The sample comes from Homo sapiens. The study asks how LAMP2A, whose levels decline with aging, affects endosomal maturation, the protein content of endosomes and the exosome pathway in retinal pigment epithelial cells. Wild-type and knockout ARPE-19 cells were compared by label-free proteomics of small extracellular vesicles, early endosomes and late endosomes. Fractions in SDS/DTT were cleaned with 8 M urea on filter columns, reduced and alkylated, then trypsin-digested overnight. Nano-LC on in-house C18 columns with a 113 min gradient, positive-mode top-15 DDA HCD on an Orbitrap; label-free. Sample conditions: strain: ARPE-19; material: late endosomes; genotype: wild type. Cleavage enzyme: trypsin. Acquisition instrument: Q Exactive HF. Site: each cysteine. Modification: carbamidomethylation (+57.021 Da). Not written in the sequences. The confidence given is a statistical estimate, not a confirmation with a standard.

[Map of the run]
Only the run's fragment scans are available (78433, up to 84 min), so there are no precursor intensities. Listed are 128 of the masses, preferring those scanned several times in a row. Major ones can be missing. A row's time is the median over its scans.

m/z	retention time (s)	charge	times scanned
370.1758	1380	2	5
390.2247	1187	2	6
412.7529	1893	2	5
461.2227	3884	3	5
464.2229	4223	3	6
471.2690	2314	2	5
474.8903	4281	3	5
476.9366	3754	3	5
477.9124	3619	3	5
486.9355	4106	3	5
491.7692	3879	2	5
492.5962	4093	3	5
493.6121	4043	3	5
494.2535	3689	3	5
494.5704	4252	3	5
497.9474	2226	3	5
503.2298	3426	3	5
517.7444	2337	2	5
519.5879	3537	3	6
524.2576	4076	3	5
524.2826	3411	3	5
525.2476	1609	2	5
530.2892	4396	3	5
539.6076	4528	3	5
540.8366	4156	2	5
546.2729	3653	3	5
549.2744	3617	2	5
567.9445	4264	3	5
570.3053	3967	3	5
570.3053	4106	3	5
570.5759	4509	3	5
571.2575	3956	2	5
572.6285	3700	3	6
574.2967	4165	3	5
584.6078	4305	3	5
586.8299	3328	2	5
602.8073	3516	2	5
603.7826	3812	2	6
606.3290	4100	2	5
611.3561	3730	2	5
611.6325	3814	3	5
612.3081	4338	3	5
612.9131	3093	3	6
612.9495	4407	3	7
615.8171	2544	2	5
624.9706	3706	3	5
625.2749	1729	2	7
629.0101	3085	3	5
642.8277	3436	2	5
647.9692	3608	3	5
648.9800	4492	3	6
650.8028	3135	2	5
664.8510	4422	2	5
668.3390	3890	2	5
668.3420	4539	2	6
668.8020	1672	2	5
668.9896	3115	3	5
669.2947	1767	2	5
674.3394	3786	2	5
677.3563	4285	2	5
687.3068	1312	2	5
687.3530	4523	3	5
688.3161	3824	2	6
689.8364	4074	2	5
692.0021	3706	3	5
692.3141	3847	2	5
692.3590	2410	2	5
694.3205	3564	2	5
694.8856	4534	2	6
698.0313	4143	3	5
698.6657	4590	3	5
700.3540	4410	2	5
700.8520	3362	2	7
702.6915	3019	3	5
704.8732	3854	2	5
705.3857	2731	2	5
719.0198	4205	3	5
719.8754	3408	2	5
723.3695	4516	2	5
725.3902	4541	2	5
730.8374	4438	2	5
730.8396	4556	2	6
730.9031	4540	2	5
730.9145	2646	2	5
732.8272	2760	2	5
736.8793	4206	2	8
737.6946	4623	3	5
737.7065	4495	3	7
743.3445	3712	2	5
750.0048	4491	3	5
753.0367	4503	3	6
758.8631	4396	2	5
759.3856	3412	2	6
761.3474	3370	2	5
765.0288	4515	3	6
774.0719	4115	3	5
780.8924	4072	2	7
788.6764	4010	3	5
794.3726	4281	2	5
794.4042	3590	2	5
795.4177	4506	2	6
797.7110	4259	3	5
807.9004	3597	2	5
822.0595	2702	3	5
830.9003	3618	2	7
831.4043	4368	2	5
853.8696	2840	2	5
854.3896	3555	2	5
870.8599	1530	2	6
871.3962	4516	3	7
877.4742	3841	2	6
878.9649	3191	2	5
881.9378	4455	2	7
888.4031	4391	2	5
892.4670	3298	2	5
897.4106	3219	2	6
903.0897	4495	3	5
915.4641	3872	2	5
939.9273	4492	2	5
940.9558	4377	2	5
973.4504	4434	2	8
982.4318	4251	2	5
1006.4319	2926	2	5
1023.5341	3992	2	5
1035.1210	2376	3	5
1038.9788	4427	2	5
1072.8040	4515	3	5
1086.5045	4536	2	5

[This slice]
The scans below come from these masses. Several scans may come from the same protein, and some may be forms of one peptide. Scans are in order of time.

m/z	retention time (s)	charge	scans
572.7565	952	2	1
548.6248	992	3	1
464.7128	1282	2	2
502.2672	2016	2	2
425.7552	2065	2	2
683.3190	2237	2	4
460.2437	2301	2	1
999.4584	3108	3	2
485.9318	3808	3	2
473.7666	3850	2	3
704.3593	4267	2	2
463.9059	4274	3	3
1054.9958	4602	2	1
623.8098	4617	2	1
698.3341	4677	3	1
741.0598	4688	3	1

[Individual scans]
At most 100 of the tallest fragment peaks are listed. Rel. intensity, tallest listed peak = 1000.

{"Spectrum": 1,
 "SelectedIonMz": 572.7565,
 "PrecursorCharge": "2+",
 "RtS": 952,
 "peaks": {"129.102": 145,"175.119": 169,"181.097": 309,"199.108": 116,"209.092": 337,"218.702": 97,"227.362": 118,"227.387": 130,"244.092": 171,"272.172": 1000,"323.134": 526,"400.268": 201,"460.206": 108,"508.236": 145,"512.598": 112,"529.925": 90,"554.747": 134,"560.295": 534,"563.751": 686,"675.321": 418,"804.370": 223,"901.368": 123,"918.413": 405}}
Match: EPNEDCKPR - 0.99
From: Catenin delta-1 (CTNND1, O60716)
Interpreted peaks:
y1 175.12
a2 199.11
b2-H2O 209.09
int(NE) 244.09
y2 272.17
b3-H2O 323.13
y3 400.27
y8 2+ 508.24
y4 560.30
precursor-H2O 2+ 563.75
y5 675.32
y6 804.37
y7 918.41

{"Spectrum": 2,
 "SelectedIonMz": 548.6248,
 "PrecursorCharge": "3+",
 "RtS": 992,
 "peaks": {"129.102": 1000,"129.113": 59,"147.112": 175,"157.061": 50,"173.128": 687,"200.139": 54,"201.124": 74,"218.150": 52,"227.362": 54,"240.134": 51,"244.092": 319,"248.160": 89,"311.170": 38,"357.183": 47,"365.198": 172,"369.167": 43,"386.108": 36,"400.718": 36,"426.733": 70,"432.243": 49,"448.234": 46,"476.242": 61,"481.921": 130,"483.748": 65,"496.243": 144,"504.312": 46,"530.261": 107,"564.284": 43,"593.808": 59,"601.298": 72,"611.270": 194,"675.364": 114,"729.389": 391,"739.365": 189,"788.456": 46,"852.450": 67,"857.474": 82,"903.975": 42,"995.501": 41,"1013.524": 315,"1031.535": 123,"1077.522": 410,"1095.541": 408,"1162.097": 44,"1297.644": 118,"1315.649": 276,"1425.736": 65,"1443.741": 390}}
Match: TVKEEAEKPEREAK - 0.99
From: Glucosidase 2 subunit beta (PRKCSH, P14314)
Interpreted peaks:
y1-H2O 129.10
immonium R 129.11
y1 147.11
a2 173.13
y2-H2O 200.14
b2 201.12
y2 218.15
y6 2+ 365.20
y12 3+ 481.92
y10 2+ 593.81
y6 729.39
y7 857.47
b9-NH3 995.50
y11-H2O 1297.64
y11 1315.65
y12-H2O 1425.74
y12 1443.74

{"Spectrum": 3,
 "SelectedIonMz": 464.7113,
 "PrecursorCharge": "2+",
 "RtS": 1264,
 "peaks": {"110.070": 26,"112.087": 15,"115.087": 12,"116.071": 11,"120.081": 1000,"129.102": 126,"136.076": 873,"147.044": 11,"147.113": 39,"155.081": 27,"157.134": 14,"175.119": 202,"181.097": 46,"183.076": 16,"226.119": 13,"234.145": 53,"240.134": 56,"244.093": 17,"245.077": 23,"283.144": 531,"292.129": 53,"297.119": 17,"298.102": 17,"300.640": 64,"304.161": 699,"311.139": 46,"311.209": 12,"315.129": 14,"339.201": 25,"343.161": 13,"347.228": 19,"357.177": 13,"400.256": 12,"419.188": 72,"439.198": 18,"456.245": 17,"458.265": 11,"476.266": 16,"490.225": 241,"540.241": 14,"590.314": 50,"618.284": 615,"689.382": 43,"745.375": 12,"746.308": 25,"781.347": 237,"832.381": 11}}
Match: FYQADER - 0.99
From: Lysosome membrane protein 2 (SCARB2, Q14108)
Interpreted peaks:
immonium R-NH3 112.09
immonium F 120.08
immonium Y 136.08
y1 175.12
int(DE) 245.08
a2 283.14
int(YQ) 292.13
y5-H2O 2+ 300.64
y2 304.16
b2 311.14
int(QAD) 315.13
y3 419.19
b3 439.20
y4 490.23
y5 618.28
y6 781.35

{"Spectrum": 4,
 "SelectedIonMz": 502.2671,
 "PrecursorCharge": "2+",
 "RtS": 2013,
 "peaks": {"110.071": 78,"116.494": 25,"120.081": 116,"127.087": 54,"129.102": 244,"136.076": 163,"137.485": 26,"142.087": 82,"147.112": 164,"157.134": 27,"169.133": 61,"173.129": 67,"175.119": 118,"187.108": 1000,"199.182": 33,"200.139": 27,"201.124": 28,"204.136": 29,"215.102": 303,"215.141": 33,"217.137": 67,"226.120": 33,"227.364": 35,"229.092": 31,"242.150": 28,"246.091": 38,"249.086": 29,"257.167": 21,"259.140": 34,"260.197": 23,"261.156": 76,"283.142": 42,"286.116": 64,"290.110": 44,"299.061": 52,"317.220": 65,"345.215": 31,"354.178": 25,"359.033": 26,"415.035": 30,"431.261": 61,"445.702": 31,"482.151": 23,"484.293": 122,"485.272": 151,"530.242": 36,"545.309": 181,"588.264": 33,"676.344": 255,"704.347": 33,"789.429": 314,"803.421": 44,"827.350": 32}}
Match: DVLMNNGLK - 0.99
From: Ras-related protein Rab-38 (RAB38, P57729)
Interpreted peaks:
y1-H2O 129.10
y1 147.11
a2 187.11
b2 215.10
int(NN) 229.09
int(MN) 246.09
y2 260.20
int(NNG) 286.12
y3 317.22
y4 431.26
y5 545.31
y6 676.34
y7 789.43

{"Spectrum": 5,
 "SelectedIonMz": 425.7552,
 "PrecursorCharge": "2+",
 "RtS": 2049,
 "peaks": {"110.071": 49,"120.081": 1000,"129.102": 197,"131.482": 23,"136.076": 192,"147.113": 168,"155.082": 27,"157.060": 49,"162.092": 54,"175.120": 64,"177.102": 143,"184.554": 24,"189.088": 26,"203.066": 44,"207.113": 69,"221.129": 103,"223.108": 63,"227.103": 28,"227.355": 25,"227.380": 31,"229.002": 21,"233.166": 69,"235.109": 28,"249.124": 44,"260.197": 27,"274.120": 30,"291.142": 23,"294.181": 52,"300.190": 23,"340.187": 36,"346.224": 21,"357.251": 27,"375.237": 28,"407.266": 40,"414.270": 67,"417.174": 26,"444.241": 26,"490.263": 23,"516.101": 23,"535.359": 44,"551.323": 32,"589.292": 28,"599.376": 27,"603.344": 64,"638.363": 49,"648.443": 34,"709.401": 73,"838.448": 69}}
Match: SDIKLFK - 0.95
From: Serine palmitoyltransferase 1 (SPTLC1, O15269)
Interpreted peaks:
immonium F 120.08
y1-H2O 129.10
y1 147.11
b2 203.07
y2 294.18
y3 407.27
b4 444.24
y4 535.36
y5 648.44
Likely co-fragmented peptide: FSGFEASHGPIK [z=3] - b2 235.11, y2 260.20, y3 357.25, y4 414.27, y6 638.36, y7 709.40

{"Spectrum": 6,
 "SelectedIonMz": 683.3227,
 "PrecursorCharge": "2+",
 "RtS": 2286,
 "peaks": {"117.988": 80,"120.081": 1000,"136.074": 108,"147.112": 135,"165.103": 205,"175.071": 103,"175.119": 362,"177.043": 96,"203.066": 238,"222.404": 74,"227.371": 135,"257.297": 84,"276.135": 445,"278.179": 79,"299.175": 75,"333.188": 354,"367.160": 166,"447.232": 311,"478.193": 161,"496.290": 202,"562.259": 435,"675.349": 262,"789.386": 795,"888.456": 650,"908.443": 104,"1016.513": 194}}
Match: SDFQVNLN(deam)NASR - 0.75; alternatively SDFQVNLNN(deam)ASR - 0.25
From: Catenin delta-1 (CTNND1, O60716)
Interpreted peaks, taking the likeliest candidate:
immonium F 120.08
a2 175.07
y1 175.12
b2 203.07
int(FQ) 276.14
y3 333.19
y4 447.23
b4 478.19
y5 562.26
y6 675.35
y7 789.39
y8 888.46
y9 1016.51

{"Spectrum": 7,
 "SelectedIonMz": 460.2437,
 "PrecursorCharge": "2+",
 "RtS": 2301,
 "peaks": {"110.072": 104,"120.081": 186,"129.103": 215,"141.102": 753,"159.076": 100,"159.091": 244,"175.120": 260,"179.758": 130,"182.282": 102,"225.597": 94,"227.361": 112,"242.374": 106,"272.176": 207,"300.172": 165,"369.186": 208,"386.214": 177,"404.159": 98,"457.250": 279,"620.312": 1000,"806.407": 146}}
Match: LWYAPNR - 0.99
From: Tyrosine-protein kinase JAK1 (JAK1, P23458)
Interpreted peaks:
immonium W 159.09
y1 175.12
a2 272.18
b2 300.17
y3-NH3 369.19
y3 386.21
y4 457.25
y5 620.31
y6 806.41

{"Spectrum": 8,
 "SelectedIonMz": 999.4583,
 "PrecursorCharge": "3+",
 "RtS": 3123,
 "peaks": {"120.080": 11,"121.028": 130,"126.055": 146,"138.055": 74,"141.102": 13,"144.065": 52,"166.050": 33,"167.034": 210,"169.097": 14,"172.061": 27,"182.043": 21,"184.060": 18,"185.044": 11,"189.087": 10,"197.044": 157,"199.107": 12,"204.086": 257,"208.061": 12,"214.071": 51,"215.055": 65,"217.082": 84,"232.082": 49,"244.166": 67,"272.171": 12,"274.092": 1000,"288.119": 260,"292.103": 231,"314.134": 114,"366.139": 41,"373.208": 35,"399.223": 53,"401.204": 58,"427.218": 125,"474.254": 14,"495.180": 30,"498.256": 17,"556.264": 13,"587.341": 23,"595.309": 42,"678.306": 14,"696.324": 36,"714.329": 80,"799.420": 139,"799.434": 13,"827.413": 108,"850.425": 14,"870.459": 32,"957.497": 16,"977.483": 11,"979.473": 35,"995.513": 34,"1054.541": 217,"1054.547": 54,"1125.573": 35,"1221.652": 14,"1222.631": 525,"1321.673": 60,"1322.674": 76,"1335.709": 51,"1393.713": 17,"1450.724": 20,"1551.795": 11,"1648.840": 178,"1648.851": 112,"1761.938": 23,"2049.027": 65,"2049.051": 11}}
Match: SEALPTDLPAPSAPDLTEPK with O-linked sugar of composition HexNAc1Hex1NeuAc2 (+947.323 Da); the site is not settled - 0.90
From: Glucosidase 2 subunit beta (PRKCSH, P14314)
Interpreted peaks:
HexNAc fragment oxonium 138.06
int(PA-CO) 141.10
HexNAc fragment oxonium 144.07
int(PA) 169.10
a2 189.09
int(PT) 199.11
HexNAc oxonium 204.09
b2 217.08
y2 244.17
NeuAc-H2O oxonium 274.09
b3 288.12
NeuAc oxonium 292.10
int(PTD) 314.13
HexHexNAc oxonium 366.14
y3 373.21
b4 401.20
y8-NH3 2+ 427.22
y4 474.25
b5 498.26
int(PDLTE) 556.26
y5 587.34
int(PTDLPA) 595.31
b7-H2O 696.32
b7 714.33
y7 799.42
b8 827.41
y8 870.46
y9 957.50
b10-H2O 977.48
b10 995.51
y10 1054.54
y11 1125.57
y12 1222.63
y13 1335.71
y15 1551.80
y16 1648.84
y17 1761.94
Y0 2049.03

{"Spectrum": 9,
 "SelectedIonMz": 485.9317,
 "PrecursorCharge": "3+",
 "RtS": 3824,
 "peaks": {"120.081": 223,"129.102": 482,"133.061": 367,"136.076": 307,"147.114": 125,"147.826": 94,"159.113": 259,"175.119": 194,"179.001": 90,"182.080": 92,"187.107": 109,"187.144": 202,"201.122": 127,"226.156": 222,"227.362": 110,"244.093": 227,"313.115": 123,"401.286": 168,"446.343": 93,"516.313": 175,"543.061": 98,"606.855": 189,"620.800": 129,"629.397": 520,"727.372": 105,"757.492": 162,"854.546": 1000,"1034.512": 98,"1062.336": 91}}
Match: DQSVGDPKIDLIR - 0.99
From: Lysosome membrane protein 2 (SCARB2, Q14108)
Interpreted peaks:
int(SV-CO) 159.11
y1 175.12
int(SV) 187.11
int(PK) 226.16
b2 244.09
b3-H2O 313.12
y3 401.29
y4 516.31
y11 2+ 606.86
y5 629.40
y6 757.49
y7 854.55

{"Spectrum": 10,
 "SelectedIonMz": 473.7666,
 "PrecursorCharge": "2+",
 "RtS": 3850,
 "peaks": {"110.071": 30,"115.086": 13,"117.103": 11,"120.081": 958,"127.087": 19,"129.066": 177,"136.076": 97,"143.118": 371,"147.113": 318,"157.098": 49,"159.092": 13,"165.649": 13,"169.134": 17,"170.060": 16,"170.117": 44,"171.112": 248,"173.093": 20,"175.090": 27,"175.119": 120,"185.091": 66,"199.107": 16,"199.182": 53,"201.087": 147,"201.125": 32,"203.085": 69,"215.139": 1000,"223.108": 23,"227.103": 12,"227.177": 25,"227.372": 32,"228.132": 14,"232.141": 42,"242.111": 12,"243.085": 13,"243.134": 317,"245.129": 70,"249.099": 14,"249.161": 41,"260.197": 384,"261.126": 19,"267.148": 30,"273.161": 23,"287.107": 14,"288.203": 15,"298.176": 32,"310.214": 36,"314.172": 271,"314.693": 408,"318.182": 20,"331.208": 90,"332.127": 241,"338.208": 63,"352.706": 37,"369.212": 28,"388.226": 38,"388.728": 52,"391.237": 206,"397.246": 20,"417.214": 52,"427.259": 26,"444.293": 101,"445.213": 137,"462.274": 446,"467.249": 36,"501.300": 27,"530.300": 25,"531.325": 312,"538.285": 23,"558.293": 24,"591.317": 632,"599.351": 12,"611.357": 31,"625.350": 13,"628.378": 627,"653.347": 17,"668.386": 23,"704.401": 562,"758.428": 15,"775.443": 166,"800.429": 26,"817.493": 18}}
Match: EIIEAMLK - 0.99
From: Lysosome membrane protein 2 (SCARB2, Q14108)
Interpreted peaks:
y1 147.11
int(EA-CO) 173.09
int(AM-CO) 175.09
int(II-CO) 199.18
int(EA) 201.09
int(AM) 203.09
a2 215.14
int(II) 227.18
b2 243.13
y2 260.20
int(IEA) 314.17
int(EAM) 332.13
b3-H2O 338.21
y6 2+ 352.71
y3 391.24
int(IEAM) 445.21
y4 462.27
b4-H2O 467.25
b5-H2O 538.29
y5 591.32
y6 704.40
b7 800.43
y7 817.49

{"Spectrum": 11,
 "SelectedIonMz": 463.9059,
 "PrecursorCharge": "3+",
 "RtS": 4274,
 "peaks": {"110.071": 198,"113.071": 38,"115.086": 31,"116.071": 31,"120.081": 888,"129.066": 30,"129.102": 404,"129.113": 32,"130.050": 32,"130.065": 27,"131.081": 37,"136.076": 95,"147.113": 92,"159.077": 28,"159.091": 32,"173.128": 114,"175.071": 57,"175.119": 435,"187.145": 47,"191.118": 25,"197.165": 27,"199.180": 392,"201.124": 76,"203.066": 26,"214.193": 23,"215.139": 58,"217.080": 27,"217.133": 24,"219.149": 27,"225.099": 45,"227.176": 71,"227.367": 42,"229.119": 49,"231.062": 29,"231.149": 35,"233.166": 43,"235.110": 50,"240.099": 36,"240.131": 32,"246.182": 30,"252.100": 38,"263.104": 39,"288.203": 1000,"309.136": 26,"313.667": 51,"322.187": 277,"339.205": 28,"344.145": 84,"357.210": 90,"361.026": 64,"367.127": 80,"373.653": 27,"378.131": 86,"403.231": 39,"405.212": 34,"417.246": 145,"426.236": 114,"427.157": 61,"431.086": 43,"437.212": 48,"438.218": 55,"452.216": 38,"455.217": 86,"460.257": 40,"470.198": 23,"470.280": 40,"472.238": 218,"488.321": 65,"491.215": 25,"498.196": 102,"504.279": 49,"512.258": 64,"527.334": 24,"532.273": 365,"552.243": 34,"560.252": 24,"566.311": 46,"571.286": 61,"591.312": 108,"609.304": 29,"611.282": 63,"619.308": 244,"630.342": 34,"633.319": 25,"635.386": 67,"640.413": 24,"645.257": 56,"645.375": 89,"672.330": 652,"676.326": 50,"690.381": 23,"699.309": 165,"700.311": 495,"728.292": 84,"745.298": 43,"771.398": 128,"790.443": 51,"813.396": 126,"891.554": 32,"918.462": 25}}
Match: KLDDFVET(-h2o)GDIR - 0.55; alternatively KLDDFVE(-h2o)TGDIR - 0.35
From: Lysosome membrane protein 2 (SCARB2, Q14108)
Interpreted peaks, taking the likeliest candidate:
immonium F 120.08
immonium R 129.11
y1 175.12
a2 214.19
y2 288.20
b3-H2O 339.21
int(LDD) 344.15
b3 357.21
int(DDF) 378.13
y3 403.23
b4-NH3 455.22
b4 472.24
int(LDDF) 491.22
a5 591.31
b5 619.31
y6 672.33
y7 771.40
y8 918.46

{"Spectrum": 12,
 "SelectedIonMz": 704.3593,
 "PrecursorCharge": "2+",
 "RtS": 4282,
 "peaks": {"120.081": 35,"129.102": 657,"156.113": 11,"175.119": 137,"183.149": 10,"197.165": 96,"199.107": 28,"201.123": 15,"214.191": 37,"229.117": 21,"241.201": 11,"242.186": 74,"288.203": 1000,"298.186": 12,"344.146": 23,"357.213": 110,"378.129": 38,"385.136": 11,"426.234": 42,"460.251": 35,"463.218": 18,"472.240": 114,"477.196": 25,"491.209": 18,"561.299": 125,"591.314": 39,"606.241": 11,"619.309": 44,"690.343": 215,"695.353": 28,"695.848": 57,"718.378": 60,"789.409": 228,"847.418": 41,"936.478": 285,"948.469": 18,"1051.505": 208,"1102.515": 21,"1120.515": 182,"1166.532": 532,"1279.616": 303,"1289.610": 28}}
Match: KLDDFVETGDIR - 0.99
From: Lysosome membrane protein 2 (SCARB2, Q14108)
Interpreted peaks:
immonium F 120.08
y1 175.12
int(LD-CO) 201.12
a2 214.19
int(LD) 229.12
b2 242.19
y2 288.20
int(LDD) 344.15
b3 357.21
int(DDF) 378.13
y4 460.25
b4 472.24
int(DDFV) 477.20
y5 561.30
a5 591.31
b5 619.31
y6 690.34
precursor-H2O 2+ 695.35
precursor-NH3 2+ 695.85
b6 718.38
y7 789.41
b7 847.42
y8 936.48
b8 948.47
y9 1051.51
b10-H2O 1102.52
b10 1120.52
y10 1166.53
y11 1279.62

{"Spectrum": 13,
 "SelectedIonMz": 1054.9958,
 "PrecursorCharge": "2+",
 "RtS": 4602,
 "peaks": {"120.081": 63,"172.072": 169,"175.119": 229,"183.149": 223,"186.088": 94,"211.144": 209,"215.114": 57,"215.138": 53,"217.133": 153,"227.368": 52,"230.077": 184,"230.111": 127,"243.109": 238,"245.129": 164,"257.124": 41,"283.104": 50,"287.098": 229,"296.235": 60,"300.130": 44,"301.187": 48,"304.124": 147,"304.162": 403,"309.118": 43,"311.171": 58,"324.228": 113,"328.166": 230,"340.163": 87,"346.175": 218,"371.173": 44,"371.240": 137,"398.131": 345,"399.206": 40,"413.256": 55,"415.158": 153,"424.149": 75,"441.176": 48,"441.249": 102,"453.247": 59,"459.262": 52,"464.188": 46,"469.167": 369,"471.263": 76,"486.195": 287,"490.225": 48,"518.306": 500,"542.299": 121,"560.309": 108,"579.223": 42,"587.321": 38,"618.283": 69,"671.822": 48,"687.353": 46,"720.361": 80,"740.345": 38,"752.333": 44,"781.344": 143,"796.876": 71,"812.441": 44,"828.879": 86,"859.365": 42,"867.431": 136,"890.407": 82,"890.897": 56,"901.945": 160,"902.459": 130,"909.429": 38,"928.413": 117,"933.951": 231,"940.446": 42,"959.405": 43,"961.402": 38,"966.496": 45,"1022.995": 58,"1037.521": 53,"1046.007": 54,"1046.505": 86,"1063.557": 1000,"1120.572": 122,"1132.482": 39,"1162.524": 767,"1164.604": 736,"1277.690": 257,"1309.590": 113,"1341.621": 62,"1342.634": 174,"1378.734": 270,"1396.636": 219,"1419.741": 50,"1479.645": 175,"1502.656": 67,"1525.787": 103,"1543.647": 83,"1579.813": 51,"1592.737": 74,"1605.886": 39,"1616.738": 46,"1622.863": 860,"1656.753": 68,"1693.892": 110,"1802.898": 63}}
Compared with scan 3, this peptide measures about 1180.57 Da heavier. Shared peaks include scan 3's y1, y2, y4, y5 and y6.
Match: NGAPIIM(ox)SFPHFYQADER - 0.99
From: Lysosome membrane protein 2 (SCARB2, Q14108)
Interpreted peaks:
immonium F 120.08
b2 172.07
y1 175.12
a3 215.11
b3 243.11
y2 304.16
int(PII) 324.23
b4 340.16
b5 453.25
int(PIIM(ox)) 471.26
y4 490.23
y5 618.28
y6 781.34
y13-CH4SO 2+ 796.88
y13 2+ 828.88
y15-CH4SO 2+ 901.95
y7 928.41
y15 2+ 933.95
precursor-CH4SO 2+ 1023.00
precursor-H2O 2+ 1046.01
precursor-H2O 2+ isotope 1046.51
y9 1162.52
y10 1309.59
y11 1396.64
y12 1543.65
y13 1656.75

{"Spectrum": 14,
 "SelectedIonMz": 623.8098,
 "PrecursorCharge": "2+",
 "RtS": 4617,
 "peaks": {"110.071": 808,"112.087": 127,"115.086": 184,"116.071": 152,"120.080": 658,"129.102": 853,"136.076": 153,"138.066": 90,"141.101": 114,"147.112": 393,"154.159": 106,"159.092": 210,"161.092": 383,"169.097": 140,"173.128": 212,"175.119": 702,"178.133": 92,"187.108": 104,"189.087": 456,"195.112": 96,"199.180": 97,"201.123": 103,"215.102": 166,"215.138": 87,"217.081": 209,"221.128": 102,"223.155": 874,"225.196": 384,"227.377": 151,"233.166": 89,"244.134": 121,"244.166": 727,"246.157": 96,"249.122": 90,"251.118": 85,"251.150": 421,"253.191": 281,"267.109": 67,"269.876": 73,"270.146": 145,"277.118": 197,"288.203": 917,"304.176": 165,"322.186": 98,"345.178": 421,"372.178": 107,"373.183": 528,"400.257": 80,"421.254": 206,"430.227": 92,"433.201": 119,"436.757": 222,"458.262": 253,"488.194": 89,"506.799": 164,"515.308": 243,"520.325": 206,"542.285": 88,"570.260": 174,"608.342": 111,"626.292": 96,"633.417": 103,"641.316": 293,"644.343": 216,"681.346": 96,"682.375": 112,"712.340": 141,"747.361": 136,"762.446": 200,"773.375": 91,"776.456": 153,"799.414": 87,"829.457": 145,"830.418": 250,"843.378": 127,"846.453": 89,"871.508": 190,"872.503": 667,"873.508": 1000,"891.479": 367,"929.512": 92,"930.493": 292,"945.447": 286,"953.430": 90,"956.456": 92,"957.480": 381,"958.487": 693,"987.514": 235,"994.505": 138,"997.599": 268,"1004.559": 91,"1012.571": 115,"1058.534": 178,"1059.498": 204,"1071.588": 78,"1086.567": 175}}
Match: TSLDWWITD(-h2o)K - 0.30; alternatively TSLDWWIT(-h2o)DK - 0.05
From: Lysosome membrane protein 2 (SCARB2, Q14108), if the peptide is right
Interpreted peaks, taking the likeliest candidate:
y1-H2O 129.10
y1 147.11
immonium W 159.09
a2 161.09
b2 189.09
y3 345.18
y4 458.26
y5 644.34
y6 830.42
y7 945.45
y8 1058.53

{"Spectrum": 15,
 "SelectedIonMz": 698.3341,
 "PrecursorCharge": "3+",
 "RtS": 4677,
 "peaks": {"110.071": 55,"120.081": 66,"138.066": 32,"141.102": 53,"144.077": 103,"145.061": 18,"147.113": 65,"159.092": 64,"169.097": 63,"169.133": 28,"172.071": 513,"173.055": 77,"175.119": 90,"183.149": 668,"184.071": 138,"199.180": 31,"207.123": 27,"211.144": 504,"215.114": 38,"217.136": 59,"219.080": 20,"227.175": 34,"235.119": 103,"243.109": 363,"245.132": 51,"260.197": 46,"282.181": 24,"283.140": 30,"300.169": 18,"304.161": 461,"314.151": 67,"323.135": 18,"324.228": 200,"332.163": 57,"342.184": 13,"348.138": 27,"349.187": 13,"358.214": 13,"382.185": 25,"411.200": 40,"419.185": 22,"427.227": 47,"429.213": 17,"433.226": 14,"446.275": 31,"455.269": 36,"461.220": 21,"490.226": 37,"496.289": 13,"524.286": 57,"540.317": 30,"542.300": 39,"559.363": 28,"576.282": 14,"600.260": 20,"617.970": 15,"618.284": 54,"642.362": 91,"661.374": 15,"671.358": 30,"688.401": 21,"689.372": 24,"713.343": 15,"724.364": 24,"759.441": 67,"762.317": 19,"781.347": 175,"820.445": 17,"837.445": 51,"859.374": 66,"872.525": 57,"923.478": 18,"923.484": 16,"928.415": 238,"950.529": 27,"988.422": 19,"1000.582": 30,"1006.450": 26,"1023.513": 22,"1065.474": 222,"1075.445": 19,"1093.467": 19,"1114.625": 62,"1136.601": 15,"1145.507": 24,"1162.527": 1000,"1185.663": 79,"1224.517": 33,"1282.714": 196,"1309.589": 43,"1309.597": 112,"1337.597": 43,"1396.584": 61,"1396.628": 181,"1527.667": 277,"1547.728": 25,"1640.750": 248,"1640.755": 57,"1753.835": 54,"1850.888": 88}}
Against scan 13, the neutral mass is about 16.00 Da lighter. The peaks in common include that scan's y2, y4, y5, y6, y7, y9, y10 and y11. Shifted by that mass: scan 13's y12 to 1527.67, y13 to 1640.75.
Match: NGAPIIMSFPHFYQADER - 0.99
From: Lysosome membrane protein 2 (SCARB2, Q14108)
Interpreted peaks:
immonium H 110.07
immonium F 120.08
int(AP-CO) 141.10
a2 144.08
int(AP) 169.10
b2 172.07
y1 175.12
int(II-CO) 199.18
int(PH-CO) 207.12
a3 215.11
int(IM-CO) 217.14
int(MS) 219.08
int(II) 227.18
int(PH) 235.12
b3 243.11
int(IM) 245.13
y2 304.16
int(IMS-H2O) 314.15
b4-NH3 323.14
int(PII) 324.23
int(IMS) 332.16
int(IIM) 358.21
int(FPH) 382.19
y3 419.19
int(PIIM) 455.27
y4 490.23
int(PIIMS) 542.30
y5 618.28
int(PIIMSF) 689.37
y6 781.35
y7 928.42
y8 1065.47
y9-NH3 1145.51
y9 1162.53
y10 1309.60
y11 1396.63
y12 1527.67
y13 1640.75
y14 1753.84
y15 1850.89
Likely co-fragmented peptide: IPANQLAELWLK [z=2] - y1 147.11, b2 211.14, y2 260.20, b3 282.18, y3 446.28, b5 524.29, y4 559.36, y5 688.40, y6 759.44, b8 837.45, y7 872.53, b9 950.53, y8 1000.58, y9 1114.63, b10 1136.60, y10 1185.66, y11 1282.71

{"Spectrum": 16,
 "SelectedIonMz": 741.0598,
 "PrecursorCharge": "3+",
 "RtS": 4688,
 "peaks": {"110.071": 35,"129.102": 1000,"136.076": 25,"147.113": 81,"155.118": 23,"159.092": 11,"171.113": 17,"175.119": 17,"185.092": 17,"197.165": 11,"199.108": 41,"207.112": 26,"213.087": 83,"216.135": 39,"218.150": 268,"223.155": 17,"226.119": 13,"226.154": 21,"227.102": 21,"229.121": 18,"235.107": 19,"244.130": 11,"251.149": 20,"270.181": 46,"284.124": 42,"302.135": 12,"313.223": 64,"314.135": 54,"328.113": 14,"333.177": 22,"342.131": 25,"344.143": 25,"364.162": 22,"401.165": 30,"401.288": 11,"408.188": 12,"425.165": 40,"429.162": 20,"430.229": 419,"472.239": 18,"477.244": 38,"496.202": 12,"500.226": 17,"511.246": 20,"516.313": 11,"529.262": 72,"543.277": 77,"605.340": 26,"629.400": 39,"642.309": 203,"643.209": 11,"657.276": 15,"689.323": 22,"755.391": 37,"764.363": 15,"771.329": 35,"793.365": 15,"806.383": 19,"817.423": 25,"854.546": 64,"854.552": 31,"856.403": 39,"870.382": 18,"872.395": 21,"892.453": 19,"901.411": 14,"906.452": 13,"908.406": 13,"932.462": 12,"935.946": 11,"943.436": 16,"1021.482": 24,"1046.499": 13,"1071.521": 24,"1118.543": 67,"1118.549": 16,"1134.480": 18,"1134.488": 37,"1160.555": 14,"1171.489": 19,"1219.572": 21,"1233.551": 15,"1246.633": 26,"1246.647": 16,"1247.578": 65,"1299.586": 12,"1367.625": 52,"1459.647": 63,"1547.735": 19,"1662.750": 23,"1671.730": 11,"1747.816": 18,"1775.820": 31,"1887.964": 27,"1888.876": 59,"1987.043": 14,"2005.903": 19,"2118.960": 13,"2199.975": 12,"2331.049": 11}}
Compared with scan 9, the neutral mass is about 765.38 Da heavier. Recurring here: scan 9's y1, y3, y4, y5 and y7.
Match: AYVFERDQSVGDPKIDLIR - 0.90
From: Lysosome membrane protein 2 (SCARB2, Q14108)
Interpreted peaks:
immonium Y 136.08
y1 175.12
a2 207.11
b2 235.11
y3 401.29
y4 516.31
y5 629.40
y7 854.55
b12 1367.63
y16 1887.96
y17 1987.04

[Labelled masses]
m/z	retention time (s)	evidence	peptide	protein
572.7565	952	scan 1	EPNEDCKPR	CTNND1
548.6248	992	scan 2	TVKEEAEKPEREAK	PRKCSH
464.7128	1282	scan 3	FYQADER	SCARB2
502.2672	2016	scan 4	DVLMNNGLK	RAB38
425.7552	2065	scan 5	SDIKLFK	SPTLC1
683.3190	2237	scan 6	SDFQVNLN(deam)NASR (site uncertain)	CTNND1
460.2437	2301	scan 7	LWYAPNR	JAK1
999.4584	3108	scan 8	SEALPTDLPAPSAPDLTEPK plus O-linked sugar of composition HexNAc1Hex1NeuAc2 (+947.323 Da), site not determined	PRKCSH
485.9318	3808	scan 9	DQSVGDPKIDLIR	SCARB2
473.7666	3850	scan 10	EIIEAMLK	SCARB2
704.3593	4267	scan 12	KLDDFVETGDIR	SCARB2
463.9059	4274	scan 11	KLDDFVET(-h2o)GDIR (site uncertain)	SCARB2
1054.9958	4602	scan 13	NGAPIIM(ox)SFPHFYQADER	SCARB2
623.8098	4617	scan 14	TSLDWWITD(-h2o)K (only a guess)	SCARB2, if the peptide is right
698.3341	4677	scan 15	NGAPIIMSFPHFYQADER	SCARB2
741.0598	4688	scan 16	AYVFERDQSVGDPKIDLIR	SCARB2

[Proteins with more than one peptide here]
- Scans 1 and 6: 2 peptides of Catenin delta-1 (CTNND1, O60716). These scans cover residues 511-519 and 847-858 of its 968 residues.
- Scans 2 and 8: 2 peptides of Glucosidase 2 subunit beta (PRKCSH, P14314). These scans cover residues 178-191 and 282-301 of its 528 residues.
- Scans 3, 9, 10, 11, 12, 13, 15 and 16: 6 peptides of Lysosome membrane protein 2 (SCARB2, Q14108). These scans cover residues 116-134, 154-161, 331-348 and 391-402 of its 478 residues. Scan 14 may belong here too.